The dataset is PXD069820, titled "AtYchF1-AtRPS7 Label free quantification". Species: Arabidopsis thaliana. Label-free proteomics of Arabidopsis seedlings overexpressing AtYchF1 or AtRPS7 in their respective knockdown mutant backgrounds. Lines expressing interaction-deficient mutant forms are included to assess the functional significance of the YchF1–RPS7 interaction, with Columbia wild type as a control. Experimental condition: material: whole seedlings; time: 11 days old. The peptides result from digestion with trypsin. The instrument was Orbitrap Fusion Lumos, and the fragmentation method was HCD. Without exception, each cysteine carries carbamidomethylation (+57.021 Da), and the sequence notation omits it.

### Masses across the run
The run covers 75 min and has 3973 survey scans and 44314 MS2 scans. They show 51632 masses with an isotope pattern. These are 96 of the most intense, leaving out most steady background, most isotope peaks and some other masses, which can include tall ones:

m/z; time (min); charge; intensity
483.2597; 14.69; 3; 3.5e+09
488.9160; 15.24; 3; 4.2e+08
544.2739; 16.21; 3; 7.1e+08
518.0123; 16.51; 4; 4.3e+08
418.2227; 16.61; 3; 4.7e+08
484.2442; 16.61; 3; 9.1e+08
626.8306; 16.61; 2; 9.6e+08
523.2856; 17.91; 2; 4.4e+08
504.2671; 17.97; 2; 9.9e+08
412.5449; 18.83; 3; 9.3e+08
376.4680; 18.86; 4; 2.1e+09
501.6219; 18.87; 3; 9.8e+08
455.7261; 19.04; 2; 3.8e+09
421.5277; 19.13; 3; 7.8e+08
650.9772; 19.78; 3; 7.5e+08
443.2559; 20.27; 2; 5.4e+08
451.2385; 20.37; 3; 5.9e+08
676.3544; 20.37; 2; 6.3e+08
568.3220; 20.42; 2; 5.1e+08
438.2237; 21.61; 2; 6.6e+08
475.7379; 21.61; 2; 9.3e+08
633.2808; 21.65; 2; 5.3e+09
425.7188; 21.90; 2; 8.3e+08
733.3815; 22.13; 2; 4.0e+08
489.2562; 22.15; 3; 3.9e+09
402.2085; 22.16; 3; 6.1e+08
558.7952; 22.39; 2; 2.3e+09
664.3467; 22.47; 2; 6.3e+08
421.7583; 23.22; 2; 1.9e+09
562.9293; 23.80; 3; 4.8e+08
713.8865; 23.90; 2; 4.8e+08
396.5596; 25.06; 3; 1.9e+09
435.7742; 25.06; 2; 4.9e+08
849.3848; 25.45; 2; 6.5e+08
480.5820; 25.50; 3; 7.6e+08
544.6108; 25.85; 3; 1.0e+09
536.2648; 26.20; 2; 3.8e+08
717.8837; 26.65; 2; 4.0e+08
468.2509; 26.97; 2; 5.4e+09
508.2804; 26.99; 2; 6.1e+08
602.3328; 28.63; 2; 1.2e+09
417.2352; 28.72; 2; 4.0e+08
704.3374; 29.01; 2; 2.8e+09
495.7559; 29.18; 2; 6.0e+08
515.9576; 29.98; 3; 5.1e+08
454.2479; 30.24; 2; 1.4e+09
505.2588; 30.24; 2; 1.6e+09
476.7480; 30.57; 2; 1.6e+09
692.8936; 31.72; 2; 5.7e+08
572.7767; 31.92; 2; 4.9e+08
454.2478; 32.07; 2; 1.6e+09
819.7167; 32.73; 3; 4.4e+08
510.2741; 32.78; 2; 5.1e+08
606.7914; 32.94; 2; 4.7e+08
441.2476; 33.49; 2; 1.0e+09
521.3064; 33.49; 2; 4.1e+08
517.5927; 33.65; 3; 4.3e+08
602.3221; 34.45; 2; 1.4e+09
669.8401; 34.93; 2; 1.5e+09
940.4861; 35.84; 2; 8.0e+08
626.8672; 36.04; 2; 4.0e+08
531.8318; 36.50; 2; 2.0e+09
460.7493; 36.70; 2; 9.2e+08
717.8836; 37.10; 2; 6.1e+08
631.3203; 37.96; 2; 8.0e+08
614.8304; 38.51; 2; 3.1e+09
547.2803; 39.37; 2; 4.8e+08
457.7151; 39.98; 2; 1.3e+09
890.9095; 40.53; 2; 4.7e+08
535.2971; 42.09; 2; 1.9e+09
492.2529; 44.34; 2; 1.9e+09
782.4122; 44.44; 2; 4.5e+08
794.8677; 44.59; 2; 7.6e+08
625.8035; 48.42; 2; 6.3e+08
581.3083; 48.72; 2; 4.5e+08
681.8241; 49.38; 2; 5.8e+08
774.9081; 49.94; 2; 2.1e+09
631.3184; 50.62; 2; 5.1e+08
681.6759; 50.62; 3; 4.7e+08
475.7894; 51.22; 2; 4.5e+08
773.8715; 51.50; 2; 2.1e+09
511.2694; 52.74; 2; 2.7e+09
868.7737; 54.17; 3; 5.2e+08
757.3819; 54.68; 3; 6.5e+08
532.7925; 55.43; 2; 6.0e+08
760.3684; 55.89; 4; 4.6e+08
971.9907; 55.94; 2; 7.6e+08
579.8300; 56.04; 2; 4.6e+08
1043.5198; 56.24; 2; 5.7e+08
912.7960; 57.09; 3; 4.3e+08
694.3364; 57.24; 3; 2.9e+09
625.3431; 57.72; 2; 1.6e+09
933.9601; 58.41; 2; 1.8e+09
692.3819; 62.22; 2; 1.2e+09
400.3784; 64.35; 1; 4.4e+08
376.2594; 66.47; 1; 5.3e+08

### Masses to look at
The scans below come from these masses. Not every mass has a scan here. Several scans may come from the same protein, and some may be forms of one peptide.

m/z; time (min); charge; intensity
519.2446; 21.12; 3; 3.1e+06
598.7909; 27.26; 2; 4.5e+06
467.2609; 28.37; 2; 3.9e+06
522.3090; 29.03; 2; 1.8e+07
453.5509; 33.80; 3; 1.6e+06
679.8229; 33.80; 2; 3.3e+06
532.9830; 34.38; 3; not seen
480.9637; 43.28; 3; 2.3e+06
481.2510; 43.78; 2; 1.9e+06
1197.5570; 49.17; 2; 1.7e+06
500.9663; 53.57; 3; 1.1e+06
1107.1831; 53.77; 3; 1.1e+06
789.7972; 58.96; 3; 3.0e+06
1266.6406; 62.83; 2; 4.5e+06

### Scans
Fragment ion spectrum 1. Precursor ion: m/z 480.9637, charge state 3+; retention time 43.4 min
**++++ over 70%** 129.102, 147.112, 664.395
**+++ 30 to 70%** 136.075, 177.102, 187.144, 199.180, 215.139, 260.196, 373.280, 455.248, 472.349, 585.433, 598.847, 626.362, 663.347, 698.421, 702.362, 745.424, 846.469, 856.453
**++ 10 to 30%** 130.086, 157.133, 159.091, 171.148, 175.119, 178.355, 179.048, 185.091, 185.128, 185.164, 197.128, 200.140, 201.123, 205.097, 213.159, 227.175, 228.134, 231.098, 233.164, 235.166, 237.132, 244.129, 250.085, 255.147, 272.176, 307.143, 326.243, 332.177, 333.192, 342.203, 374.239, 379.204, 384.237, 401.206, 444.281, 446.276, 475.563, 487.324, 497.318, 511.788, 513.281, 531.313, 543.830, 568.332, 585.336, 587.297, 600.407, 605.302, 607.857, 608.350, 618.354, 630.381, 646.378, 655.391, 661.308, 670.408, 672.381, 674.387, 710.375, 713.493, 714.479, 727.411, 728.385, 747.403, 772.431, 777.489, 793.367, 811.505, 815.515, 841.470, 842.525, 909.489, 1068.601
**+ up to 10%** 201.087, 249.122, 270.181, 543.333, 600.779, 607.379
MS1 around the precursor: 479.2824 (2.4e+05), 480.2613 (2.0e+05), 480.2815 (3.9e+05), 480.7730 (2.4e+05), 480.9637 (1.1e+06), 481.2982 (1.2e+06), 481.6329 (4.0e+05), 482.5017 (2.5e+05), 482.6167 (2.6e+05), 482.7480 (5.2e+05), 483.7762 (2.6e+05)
Assignments:
mz,ion
147.112,y1+ +K
260.196,y2+ +L
373.280,y3+ +L
187.144,y3++
472.349,y4+ +V
585.433,y5+ +L
714.479,y6+ +E
815.515,y7+ +T
607.379,y10++ +RIE
664.395,y11++ +N
228.134,b2+ +LN
384.237,b3+ +R
497.318,b4+ +I
626.362,b5+ +E
727.411,b6+ +T
856.453,b7+ +E
1068.601,b9+ +LV
129.102,y1-H2O+
130.086,y1-NH3+
655.391,y11-H2O++
608.350,b5-H2O+
710.375,b6-NH3+
200.140,a2+
326.243,LVL internal
342.203,ELV internal
Proposed peptide: LNRIETELVLLK [confident]
Protein: Chaperone protein ClpB3, chloroplastic (CLPB3, Q9LF37)

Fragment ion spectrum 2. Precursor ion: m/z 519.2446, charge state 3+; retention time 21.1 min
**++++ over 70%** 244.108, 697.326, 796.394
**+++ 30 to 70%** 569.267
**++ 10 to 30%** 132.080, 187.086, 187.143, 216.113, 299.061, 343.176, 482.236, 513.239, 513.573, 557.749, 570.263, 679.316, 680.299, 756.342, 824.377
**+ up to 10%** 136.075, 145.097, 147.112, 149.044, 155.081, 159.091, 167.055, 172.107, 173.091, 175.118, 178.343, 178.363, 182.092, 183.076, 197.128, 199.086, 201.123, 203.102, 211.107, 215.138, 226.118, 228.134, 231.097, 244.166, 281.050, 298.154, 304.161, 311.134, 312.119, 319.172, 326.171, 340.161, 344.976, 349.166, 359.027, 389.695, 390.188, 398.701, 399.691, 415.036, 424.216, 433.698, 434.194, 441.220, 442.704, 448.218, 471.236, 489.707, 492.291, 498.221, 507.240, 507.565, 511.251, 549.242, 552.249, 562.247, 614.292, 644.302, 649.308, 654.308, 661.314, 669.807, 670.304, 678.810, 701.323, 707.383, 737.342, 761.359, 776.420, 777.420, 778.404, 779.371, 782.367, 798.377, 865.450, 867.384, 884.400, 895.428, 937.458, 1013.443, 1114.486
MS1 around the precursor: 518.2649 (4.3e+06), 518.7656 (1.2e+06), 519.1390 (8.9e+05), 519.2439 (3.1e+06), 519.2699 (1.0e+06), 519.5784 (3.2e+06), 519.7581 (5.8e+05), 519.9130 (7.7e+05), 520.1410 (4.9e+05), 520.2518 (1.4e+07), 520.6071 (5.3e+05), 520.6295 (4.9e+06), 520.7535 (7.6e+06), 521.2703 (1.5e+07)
Assignments:
mz,ion
175.118,y1+ +R
304.161,y2+ +E
441.220,y3+ +H
570.263,y4+ +E
756.342,y5+ +W
884.400,y6+ +Q
442.704,y6++
1013.443,y7+ +E
1114.486,y8+ +T
557.749,y8++
614.292,y9++ +L
678.810,y10++ +E
552.249,y4-H2O+
433.698,y6-H2O++
434.194,y6-NH3++
498.221,y7-H2O++
669.807,y10-H2O++
670.304,y10-NH3++
182.092,b2-H2O+
183.076,b2-NH3+
311.134,b3-H2O+
312.119,b3-NH3+
424.216,b4-H2O+
654.308,b6-H2O+
782.367,b7-H2O+
172.107,a2+
513.239,p-H2O+++
159.091,immonium W
513.573,p-H2O+++ iso1
Proposed peptide: QAELTEQWEHER [confident]
Protein: Chaperone protein ClpB3, chloroplastic (CLPB3, Q9LF37)

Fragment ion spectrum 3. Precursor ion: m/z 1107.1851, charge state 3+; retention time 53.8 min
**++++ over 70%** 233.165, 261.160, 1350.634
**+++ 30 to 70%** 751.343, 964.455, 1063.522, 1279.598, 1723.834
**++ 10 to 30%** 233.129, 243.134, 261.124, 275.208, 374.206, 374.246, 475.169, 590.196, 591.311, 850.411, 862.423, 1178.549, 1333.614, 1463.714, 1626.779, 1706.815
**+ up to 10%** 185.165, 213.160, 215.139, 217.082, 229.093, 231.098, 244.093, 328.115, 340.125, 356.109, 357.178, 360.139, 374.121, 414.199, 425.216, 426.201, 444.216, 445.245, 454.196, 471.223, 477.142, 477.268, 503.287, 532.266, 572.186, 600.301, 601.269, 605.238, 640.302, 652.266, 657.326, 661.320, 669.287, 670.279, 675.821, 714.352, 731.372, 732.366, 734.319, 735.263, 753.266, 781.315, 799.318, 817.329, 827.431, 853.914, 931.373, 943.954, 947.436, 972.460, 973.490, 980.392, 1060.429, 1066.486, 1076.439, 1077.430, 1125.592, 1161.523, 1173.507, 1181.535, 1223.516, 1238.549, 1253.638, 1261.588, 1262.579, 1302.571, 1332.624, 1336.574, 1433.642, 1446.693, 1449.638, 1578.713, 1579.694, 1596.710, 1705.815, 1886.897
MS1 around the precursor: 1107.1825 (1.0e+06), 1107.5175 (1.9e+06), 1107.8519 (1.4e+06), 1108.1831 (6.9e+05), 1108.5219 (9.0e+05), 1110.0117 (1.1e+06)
Assignments:
mz,ion
275.208,y2+ +KK
477.268,y4+ +SD
591.311,y5+ +N
751.343,y6+ +C
850.411,y7+ +V
964.455,y8+ +N
1063.522,y9+ +V
532.266,y9++
1178.549,y10+ +D
1279.598,y11+ +T
640.302,y11++
1350.634,y12+ +A
675.821,y12++
1463.714,y13+ +I
732.366,y13++
1626.779,y14+ +Y
1723.834,y15+ +P
862.423,y15++
1886.897,y16+ +Y
943.954,y16++
1238.549,y21++
261.160,b2+ +FI
374.246,b3+ +I
503.287,b4+ +E
731.372,b7+ +NGG
1433.642,b13+
1596.710,b14+ +Y
734.319,y6-NH3+
947.436,y8-NH3+
1161.523,y10-NH3+
1261.588,y11-H2O+
1262.579,y11-NH3+
1332.624,y12-H2O+
1333.614,y12-NH3+
1446.693,y13-NH3+
1705.815,y15-H2O+
1706.815,y15-NH3+
853.914,y15-NH3++
600.301,b5-NH3+
657.326,b6-NH3+
714.352,b7-NH3+
827.431,b8-NH3+
1578.713,b14-H2O+
1579.694,b14-NH3+
233.165,a2+
215.139,IE-CO internal
217.082,DT internal
229.093,NGG internal
231.098,TE internal
233.129,YP-CO internal
243.134,IE internal
244.093,EN internal
261.124,YP internal
356.109,EED-H2O internal
357.178,IEN internal
360.139,TEE internal
374.121,EED internal
374.206,PYI internal
414.199,IENG internal
445.245,PYIA internal
475.169,DTEE internal
477.142,CNSD internal
661.320,PYIATD internal
Proposed peptide: FIIENGGIDTEEDYPYIATDVNVCNSDKK [confident]
Protein: Probable cysteine protease RD21C (RD21C, Q9LT78)

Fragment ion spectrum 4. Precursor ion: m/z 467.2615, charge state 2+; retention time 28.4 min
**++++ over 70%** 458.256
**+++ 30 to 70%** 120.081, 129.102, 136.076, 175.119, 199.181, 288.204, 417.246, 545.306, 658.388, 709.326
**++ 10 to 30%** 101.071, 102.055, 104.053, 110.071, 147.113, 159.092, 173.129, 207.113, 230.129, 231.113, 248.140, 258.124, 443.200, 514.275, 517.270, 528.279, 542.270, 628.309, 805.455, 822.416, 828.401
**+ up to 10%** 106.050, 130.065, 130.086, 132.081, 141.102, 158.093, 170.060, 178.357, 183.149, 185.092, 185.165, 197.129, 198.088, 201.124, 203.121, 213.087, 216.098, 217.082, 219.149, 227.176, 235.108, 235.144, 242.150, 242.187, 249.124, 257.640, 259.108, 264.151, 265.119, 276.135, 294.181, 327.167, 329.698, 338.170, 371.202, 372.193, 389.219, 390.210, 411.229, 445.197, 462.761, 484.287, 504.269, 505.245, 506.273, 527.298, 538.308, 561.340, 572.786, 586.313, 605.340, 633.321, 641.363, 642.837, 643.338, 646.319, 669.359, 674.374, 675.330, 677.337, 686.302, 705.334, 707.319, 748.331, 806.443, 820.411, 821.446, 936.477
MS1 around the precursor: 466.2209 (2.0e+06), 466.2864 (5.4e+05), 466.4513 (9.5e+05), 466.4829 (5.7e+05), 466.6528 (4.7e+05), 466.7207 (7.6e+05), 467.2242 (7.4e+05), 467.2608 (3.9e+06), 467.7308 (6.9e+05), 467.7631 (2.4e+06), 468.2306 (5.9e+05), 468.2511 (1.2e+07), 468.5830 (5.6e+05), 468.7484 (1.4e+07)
Assignments:
mz,ion
175.119,y1+ +R
288.204,y2+ +I
417.246,y3+ +E
545.306,y4+ +Q
658.388,y5+ +L
329.698,y5++
805.455,y6+ +F
276.135,b2+ +QF
389.219,b3+ +L
646.319,b5+ +QE
158.093,y1-NH3+
527.298,y4-H2O+
528.279,y4-NH3+
264.151,y4-H2O++
641.363,y5-NH3+
258.124,b2-H2O+
259.108,b2-NH3+
372.193,b3-NH3+
628.309,b5-H2O+
101.071,a1+
248.140,a2+
458.256,p-H2O++
242.150,LQ internal
102.055,immonium E
120.081,immonium F
Proposed peptide: QFLQEIR [confident]
Protein: Cytidine deaminase 1 (CDA1, O65896)
Likely also present: NRDGVYEPDFEKLER (4+, m/z 467.48): b4+ 443.200, b5+ 542.270, b6+ 705.334, y7+ 936.477

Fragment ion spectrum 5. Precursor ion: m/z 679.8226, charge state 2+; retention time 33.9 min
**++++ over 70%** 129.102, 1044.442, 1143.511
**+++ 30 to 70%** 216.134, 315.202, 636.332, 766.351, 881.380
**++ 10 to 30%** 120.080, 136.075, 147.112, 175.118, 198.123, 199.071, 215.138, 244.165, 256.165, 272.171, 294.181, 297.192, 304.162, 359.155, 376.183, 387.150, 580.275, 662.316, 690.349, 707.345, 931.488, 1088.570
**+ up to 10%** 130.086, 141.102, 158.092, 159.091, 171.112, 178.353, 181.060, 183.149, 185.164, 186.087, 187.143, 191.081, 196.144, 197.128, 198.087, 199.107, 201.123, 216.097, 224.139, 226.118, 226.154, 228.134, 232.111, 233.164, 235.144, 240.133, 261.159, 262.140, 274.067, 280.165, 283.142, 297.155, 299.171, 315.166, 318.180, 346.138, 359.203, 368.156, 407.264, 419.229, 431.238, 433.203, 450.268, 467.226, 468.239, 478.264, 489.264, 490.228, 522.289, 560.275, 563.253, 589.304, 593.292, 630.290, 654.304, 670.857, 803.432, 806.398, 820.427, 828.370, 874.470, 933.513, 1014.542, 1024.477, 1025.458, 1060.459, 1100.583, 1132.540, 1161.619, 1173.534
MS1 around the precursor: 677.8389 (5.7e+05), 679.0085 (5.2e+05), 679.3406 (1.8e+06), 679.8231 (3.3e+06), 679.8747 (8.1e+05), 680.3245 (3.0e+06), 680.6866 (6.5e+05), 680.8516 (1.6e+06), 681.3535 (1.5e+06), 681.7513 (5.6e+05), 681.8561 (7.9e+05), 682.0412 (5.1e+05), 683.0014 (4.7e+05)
Assignments:
mz,ion
175.118,y1+ +R
304.162,y2+ +E
433.203,y3+ +E
580.275,y4+ +F
766.351,y5+ +W
881.380,y6+ +D
1044.442,y7+ +Y
1143.511,y8+ +V
216.134,b2+ +SK
315.202,b3+ +V
478.264,b4+ +Y
593.292,b5+ +D
158.092,y1-NH3+
198.123,b2-H2O+
199.107,b2-NH3+
297.192,b3-H2O+
450.268,a4+
120.080,immonium F
136.075,immonium Y
159.091,immonium W
Proposed peptide: SKVYDWFEER [confident]
Protein: Cytochrome b6 (petB, P56773)
Likely also present: QSVLGAITSAQQR (2+, m/z 679.87): b2+ 216.097, b3+ 315.166, y3+ 431.238, y5+ 589.304, y6+ 690.349, y7+ 803.432, y8+ 874.470, y9+ 931.488

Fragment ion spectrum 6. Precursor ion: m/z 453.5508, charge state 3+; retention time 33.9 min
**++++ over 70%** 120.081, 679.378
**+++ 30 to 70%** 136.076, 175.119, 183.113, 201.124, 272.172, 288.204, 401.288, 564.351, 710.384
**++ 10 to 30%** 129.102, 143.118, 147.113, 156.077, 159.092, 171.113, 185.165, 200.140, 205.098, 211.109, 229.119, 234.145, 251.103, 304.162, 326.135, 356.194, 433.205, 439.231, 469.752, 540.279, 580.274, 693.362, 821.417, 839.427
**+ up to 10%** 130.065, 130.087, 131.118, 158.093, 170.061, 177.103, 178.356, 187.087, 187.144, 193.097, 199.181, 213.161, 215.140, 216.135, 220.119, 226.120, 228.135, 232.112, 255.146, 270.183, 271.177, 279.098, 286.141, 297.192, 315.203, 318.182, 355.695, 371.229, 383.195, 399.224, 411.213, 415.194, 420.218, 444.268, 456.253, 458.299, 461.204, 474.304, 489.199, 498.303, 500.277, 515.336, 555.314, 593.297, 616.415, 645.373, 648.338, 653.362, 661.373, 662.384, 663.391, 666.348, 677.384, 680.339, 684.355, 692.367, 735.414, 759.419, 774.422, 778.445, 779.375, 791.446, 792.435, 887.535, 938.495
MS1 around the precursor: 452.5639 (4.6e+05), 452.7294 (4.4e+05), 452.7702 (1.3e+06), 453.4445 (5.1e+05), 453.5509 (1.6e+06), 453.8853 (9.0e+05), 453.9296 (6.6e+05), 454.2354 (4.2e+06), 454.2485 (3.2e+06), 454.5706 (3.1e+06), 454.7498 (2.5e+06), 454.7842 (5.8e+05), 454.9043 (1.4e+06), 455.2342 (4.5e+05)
The same neutral mass as scan 5, at another charge and at about the same time. Recurring here: scan 5's b2+, b3+, b5+, y1+, y2+, y3+ and y4+.
Assignments:
mz,ion
175.119,y1+ +R
304.162,y2+ +E
433.205,y3+ +E
580.274,y4+ +F
216.135,b2+ +SK
315.203,b3+ +V
593.297,b5+ +YD
779.375,b6+ +W
158.093,y1-NH3+
415.194,y3-H2O+
297.192,b3-H2O+
120.081,immonium F
136.076,immonium Y
159.092,immonium W
Proposed peptide: SKVYDWFEER [confident]
Protein: Cytochrome b6 (petB, P56773)

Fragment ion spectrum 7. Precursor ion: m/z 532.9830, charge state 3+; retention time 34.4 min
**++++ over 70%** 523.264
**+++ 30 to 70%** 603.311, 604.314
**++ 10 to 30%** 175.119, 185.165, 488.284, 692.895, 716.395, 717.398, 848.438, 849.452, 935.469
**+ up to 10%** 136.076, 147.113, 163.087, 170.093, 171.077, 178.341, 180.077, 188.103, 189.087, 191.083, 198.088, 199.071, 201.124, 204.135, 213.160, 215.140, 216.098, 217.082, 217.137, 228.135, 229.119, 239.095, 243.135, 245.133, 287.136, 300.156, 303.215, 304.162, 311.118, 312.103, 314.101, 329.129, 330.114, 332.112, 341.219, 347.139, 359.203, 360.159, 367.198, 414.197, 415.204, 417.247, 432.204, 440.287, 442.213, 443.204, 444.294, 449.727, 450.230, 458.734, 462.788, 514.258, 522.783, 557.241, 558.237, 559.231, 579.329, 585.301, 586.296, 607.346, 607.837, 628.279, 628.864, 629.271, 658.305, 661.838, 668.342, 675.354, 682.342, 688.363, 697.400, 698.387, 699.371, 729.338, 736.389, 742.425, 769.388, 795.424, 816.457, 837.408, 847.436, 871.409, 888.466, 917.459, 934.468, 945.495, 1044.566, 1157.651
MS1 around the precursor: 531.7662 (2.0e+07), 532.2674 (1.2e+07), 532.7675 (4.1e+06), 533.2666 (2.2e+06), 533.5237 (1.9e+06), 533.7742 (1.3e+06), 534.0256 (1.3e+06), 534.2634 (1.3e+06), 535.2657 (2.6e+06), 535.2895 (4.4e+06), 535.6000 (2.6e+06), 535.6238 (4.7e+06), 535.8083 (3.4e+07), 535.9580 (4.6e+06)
Assignments:
mz,ion
175.119,y1+ +R
444.294,y4+ +AVV
688.363,y6+ +ED
816.457,y7+ +K
945.495,y8+ +E
1044.566,y9+ +V
522.783,y9++
1157.651,y10+ +L
579.329,y10++
628.864,y11++ +V
692.895,y13++ +GA
742.425,y14++ +V
213.160,b2+ +IV
341.219,b4+ +GA
440.287,b5+ +V
185.165,a2+
Proposed peptide: IVGAVLVEKEDAVVR [fairly confident]
Protein: Cytidine deaminase 1 (CDA1, O65896)
Likely also present: QSMLDAIER (2+, m/z 531.77): b2+ 216.098, y2+ 304.162, b3+ 347.139, y3+ 417.247, y4+ 488.284, y5+ 603.311, y6+ 716.395, y7+ 847.436, y8+ 934.468

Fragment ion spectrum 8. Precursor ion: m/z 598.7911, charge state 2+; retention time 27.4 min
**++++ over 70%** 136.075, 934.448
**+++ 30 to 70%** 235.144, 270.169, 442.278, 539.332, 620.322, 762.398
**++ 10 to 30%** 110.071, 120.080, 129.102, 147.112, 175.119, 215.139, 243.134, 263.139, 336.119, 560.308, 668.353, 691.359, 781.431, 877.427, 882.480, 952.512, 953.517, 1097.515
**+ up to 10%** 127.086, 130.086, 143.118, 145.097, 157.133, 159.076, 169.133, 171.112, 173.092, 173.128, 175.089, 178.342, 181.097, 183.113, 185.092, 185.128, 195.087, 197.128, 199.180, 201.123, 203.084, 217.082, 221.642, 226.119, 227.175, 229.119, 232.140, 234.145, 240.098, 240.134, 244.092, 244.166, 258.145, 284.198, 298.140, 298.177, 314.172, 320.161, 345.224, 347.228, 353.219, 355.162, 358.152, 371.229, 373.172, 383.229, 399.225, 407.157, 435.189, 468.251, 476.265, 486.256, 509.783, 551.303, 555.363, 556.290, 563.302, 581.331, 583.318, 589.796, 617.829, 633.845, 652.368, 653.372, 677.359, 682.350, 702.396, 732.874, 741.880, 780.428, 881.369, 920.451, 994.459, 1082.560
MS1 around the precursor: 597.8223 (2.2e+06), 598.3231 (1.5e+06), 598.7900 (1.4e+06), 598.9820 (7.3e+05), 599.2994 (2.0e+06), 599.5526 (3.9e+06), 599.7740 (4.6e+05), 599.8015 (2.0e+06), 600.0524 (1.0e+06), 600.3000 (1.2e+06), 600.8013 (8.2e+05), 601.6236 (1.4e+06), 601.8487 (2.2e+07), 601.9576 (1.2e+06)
Assignments:
mz,ion
175.119,y1+ +R
232.140,y2+ +G
345.224,y3+ +L
476.265,y4+ +M
563.302,y5+ +S
620.322,y6+ +G
691.359,y7+ +A
762.398,y8+ +A
877.427,y9+ +D
934.448,y10+ +G
1097.515,y11+ +Y
263.139,b2+ +VY
320.161,b3+ +G
435.189,b4+ +D
235.144,a2+
589.796,p-H2O++
244.092,GDA internal
336.119,YGD internal
407.157,YGDA internal
136.075,immonium Y
Proposed peptide: VYGDAAGSMLGR [confident]
Protein: Chaperone protein ClpB3, chloroplastic (CLPB3, Q9LF37)
Likely also present: IEATGAASFTVK (2+, m/z 597.82): y1+ 147.112, b2+ 243.134, b3+ 314.172, y3+ 347.228, y5+ 581.331, y6+ 652.368, y8+ 780.428, y10+ 952.512

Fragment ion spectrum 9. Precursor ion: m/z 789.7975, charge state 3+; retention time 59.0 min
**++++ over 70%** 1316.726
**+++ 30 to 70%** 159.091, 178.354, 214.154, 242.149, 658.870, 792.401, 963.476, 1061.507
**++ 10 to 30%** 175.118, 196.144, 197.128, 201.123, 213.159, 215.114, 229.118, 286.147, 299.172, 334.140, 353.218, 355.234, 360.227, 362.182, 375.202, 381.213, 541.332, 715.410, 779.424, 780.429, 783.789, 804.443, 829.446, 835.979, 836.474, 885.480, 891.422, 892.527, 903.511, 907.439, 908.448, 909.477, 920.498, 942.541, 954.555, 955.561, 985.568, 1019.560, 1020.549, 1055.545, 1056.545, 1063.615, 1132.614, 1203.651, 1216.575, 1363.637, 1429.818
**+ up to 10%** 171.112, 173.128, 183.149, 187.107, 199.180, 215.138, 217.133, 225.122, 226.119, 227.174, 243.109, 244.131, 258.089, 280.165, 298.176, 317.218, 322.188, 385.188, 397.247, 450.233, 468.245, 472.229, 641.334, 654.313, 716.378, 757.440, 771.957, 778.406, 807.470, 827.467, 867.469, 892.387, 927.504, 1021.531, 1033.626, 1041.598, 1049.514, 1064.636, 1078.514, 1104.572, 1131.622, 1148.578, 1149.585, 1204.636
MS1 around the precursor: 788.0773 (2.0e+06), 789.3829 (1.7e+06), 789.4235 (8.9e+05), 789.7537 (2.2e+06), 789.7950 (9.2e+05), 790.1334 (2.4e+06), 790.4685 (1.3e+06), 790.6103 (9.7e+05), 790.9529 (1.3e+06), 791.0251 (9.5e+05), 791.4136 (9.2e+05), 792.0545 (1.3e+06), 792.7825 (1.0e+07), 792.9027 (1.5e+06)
Assignments:
mz,ion
175.118,y1+ +R
792.401,y7+
920.498,y8+ +K
1019.560,y9+ +V
1316.726,y12+ +PSL
658.870,y12++
1429.818,y13+ +L
715.410,y13++
771.957,y14++ +L
835.979,y15++ +Q
892.527,y16++ +I
985.568,y18++ +SV
1063.615,y20++ +GV
242.149,b2+ +QL
299.172,b3+ +G
827.467,y15-NH3++
225.122,b2-NH3+
381.213,b4-NH3+
468.245,b5-NH3+
807.470,b8-H2O+
1033.626,b10-H2O+
214.154,a2+
783.789,p-H2O+++
226.119,GVS-H2O internal
244.131,GVS internal
280.165,LPS-H2O internal
298.176,LPS internal
355.234,IQL internal
836.474,y15++ iso1
Proposed peptide: QLGVSVIQLLPSLVKPAQSYAR [confident]
Protein: Cytidine deaminase 1 (CDA1, O65896)

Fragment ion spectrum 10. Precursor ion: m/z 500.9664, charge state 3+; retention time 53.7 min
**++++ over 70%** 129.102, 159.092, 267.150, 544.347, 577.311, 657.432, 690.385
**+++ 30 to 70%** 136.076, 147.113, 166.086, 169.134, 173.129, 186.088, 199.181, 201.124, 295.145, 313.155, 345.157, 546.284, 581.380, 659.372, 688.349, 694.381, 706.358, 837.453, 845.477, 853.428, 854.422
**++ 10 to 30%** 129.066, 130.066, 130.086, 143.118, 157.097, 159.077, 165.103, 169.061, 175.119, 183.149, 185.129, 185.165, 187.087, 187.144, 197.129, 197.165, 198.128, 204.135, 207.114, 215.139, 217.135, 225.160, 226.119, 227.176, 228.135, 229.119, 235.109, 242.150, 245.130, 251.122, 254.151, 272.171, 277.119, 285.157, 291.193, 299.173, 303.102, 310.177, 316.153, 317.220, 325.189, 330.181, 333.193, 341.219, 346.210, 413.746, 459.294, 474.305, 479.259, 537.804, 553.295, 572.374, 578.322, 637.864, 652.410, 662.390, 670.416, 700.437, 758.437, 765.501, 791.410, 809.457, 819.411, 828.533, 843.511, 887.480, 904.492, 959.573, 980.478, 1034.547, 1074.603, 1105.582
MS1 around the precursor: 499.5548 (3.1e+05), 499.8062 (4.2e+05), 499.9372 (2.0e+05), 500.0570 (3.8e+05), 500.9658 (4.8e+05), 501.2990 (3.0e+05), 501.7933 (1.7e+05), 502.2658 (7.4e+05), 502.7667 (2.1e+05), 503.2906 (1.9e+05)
Assignments:
mz,ion
147.113,y1+ +K
346.210,y4+ +AGA
459.294,y5+ +I
572.374,y6+ +L
700.437,y8+ +GA
670.416,b6+
129.102,y1-H2O+
130.086,y1-NH3+
201.124,y2-NH3+
225.160,b2-NH3+
169.134,b3-H2O++
652.410,b6-H2O+
Proposed peptide: KLISLDMGALIAGAK [fairly confident]
Protein: Chaperone protein ClpB3, chloroplastic (CLPB3, Q9LF37)

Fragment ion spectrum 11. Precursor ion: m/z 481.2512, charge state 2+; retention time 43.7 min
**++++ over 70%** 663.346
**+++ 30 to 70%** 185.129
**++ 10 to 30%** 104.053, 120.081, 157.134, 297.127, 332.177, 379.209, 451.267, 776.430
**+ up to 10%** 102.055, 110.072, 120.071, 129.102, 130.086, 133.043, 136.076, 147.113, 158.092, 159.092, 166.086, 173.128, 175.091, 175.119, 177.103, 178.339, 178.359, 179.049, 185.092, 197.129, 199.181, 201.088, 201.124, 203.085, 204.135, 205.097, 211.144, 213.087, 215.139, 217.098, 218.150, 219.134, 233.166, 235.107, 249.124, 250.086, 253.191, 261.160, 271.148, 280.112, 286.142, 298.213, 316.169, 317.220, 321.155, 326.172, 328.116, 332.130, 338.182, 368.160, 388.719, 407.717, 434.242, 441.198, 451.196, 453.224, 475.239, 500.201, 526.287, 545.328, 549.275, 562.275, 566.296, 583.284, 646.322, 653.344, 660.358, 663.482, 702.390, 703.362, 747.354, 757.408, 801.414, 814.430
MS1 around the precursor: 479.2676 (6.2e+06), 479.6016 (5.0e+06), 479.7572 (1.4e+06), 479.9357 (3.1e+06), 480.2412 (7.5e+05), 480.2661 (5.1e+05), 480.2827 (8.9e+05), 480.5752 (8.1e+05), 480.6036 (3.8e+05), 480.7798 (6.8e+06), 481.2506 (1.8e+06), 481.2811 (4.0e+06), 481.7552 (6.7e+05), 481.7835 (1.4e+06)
Assignments:
mz,ion
147.113,y1+ +K
204.135,y2+ +G
317.220,y3+ +L
545.328,y5+ +DL
660.358,y6+ +D
757.408,y7+ +P
379.209,y7++
814.430,y8+ +G
407.717,y8++
205.097,b2+ +FG
129.102,y1-H2O+
130.086,y1-NH3+
177.103,a2+
120.081,immonium F
Proposed peptide: FGPDDLLGK [fairly confident]
Protein: Cytidine deaminase 1 (CDA1, O65896)

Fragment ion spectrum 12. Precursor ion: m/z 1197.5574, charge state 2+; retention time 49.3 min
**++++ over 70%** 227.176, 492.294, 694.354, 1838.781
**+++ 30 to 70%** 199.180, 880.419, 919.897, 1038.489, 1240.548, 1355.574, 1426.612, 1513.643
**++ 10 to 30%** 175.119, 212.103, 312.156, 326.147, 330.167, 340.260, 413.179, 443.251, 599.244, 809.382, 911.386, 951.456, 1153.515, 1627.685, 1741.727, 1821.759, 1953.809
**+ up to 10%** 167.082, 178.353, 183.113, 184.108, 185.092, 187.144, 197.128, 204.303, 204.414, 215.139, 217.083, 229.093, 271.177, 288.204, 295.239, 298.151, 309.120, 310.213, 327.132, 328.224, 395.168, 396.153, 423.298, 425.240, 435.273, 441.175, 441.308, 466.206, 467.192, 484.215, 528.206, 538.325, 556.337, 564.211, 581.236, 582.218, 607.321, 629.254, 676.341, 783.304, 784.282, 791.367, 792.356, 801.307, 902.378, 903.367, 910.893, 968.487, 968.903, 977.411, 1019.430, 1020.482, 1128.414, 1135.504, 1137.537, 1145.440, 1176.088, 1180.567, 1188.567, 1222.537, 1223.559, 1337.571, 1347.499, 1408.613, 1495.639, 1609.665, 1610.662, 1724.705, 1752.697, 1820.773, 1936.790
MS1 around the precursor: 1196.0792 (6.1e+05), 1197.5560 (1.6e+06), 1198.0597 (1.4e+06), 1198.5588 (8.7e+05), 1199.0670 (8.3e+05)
Assignments:
mz,ion
175.119,y1+ +R
288.204,y2+ +L
435.273,y3+ +F
492.294,y4+ +G
607.321,y5+ +D
694.354,y6+ +S
809.382,y7+ +D
880.419,y8+ +A
951.456,y9+ +A
1038.489,y10+ +S
1153.515,y11+ +D
1240.548,y12+ +S
1355.574,y13+ +D
1426.612,y14+ +A
1513.643,y15+ +S
1627.685,y16+ +N
1741.727,y17+ +N
1838.781,y18+ +P
919.897,y18++
1953.809,y19+ +D
977.411,y19++
227.176,b2+ +IL
340.260,b3+ +I
441.308,b4+ +T
556.337,b5+ +D
271.177,y2-NH3+
676.341,y6-H2O+
791.367,y7-H2O+
792.356,y7-NH3+
1020.482,y10-H2O+
1135.504,y11-H2O+
1222.537,y12-H2O+
1337.571,y13-H2O+
1408.613,y14-H2O+
1495.639,y15-H2O+
1609.665,y16-H2O+
1610.662,y16-NH3+
1724.705,y17-NH3+
1820.773,y18-H2O+
1821.759,y18-NH3+
910.893,y18-H2O++
911.386,y18-NH3++
1936.790,y19-NH3+
968.903,y19-NH3++
423.298,b4-H2O+
538.325,b5-H2O+
1137.537,b11-NH3+
199.180,a2+
184.108,PN-CO internal
187.144,IT-CO internal
197.128,IT-H2O internal
212.103,PN internal
215.139,IT internal
217.083,TD internal
229.093,NN internal
310.213,LIT-H2O internal
312.156,ITD-H2O internal
326.147,PNN internal
327.132,DPN internal
328.224,LIT internal
330.167,ITD internal
413.179,PNNS internal
441.175,DPNN internal
443.251,LITD internal
484.215,PNNSA internal
599.244,PNNSAD internal
Proposed peptide: ILITDPNNSADSDSAADSDGFLR [confident]
Protein: Cytidine deaminase 1 (CDA1, O65896)

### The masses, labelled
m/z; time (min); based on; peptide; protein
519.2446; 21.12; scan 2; QAELTEQWEHER; CLPB3
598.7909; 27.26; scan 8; VYGDAAGSMLGR; CLPB3
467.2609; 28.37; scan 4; QFLQEIR; CDA1
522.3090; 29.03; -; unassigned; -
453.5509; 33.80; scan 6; SKVYDWFEER; petB
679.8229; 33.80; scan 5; SKVYDWFEER; petB
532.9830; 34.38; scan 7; IVGAVLVEKEDAVVR; CDA1
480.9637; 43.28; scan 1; LNRIETELVLLK; CLPB3
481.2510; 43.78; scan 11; FGPDDLLGK; CDA1
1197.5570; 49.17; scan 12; ILITDPNNSADSDSAADSDGFLR; CDA1
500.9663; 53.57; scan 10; KLISLDMGALIAGAK; CLPB3
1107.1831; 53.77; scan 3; FIIENGGIDTEEDYPYIATDVNVCNSDKK; RD21C
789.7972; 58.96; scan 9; QLGVSVIQLLPSLVKPAQSYAR; CDA1
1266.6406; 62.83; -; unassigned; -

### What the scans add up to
- Scans 1, 2, 8 and 10: 4 peptides of Chaperone protein ClpB3, chloroplastic (CLPB3, Q9LF37). These scans cover residues 150-161, 312-326, 517-528 and 531-542 of its 968 residues.
- Scans 4, 7, 9, 11 and 12: 5 peptides of Cytidine deaminase 1 (CDA1, O65896). These scans cover residues 19-40, 109-115, 122-144, 153-161 and 261-275 of its 301 residues.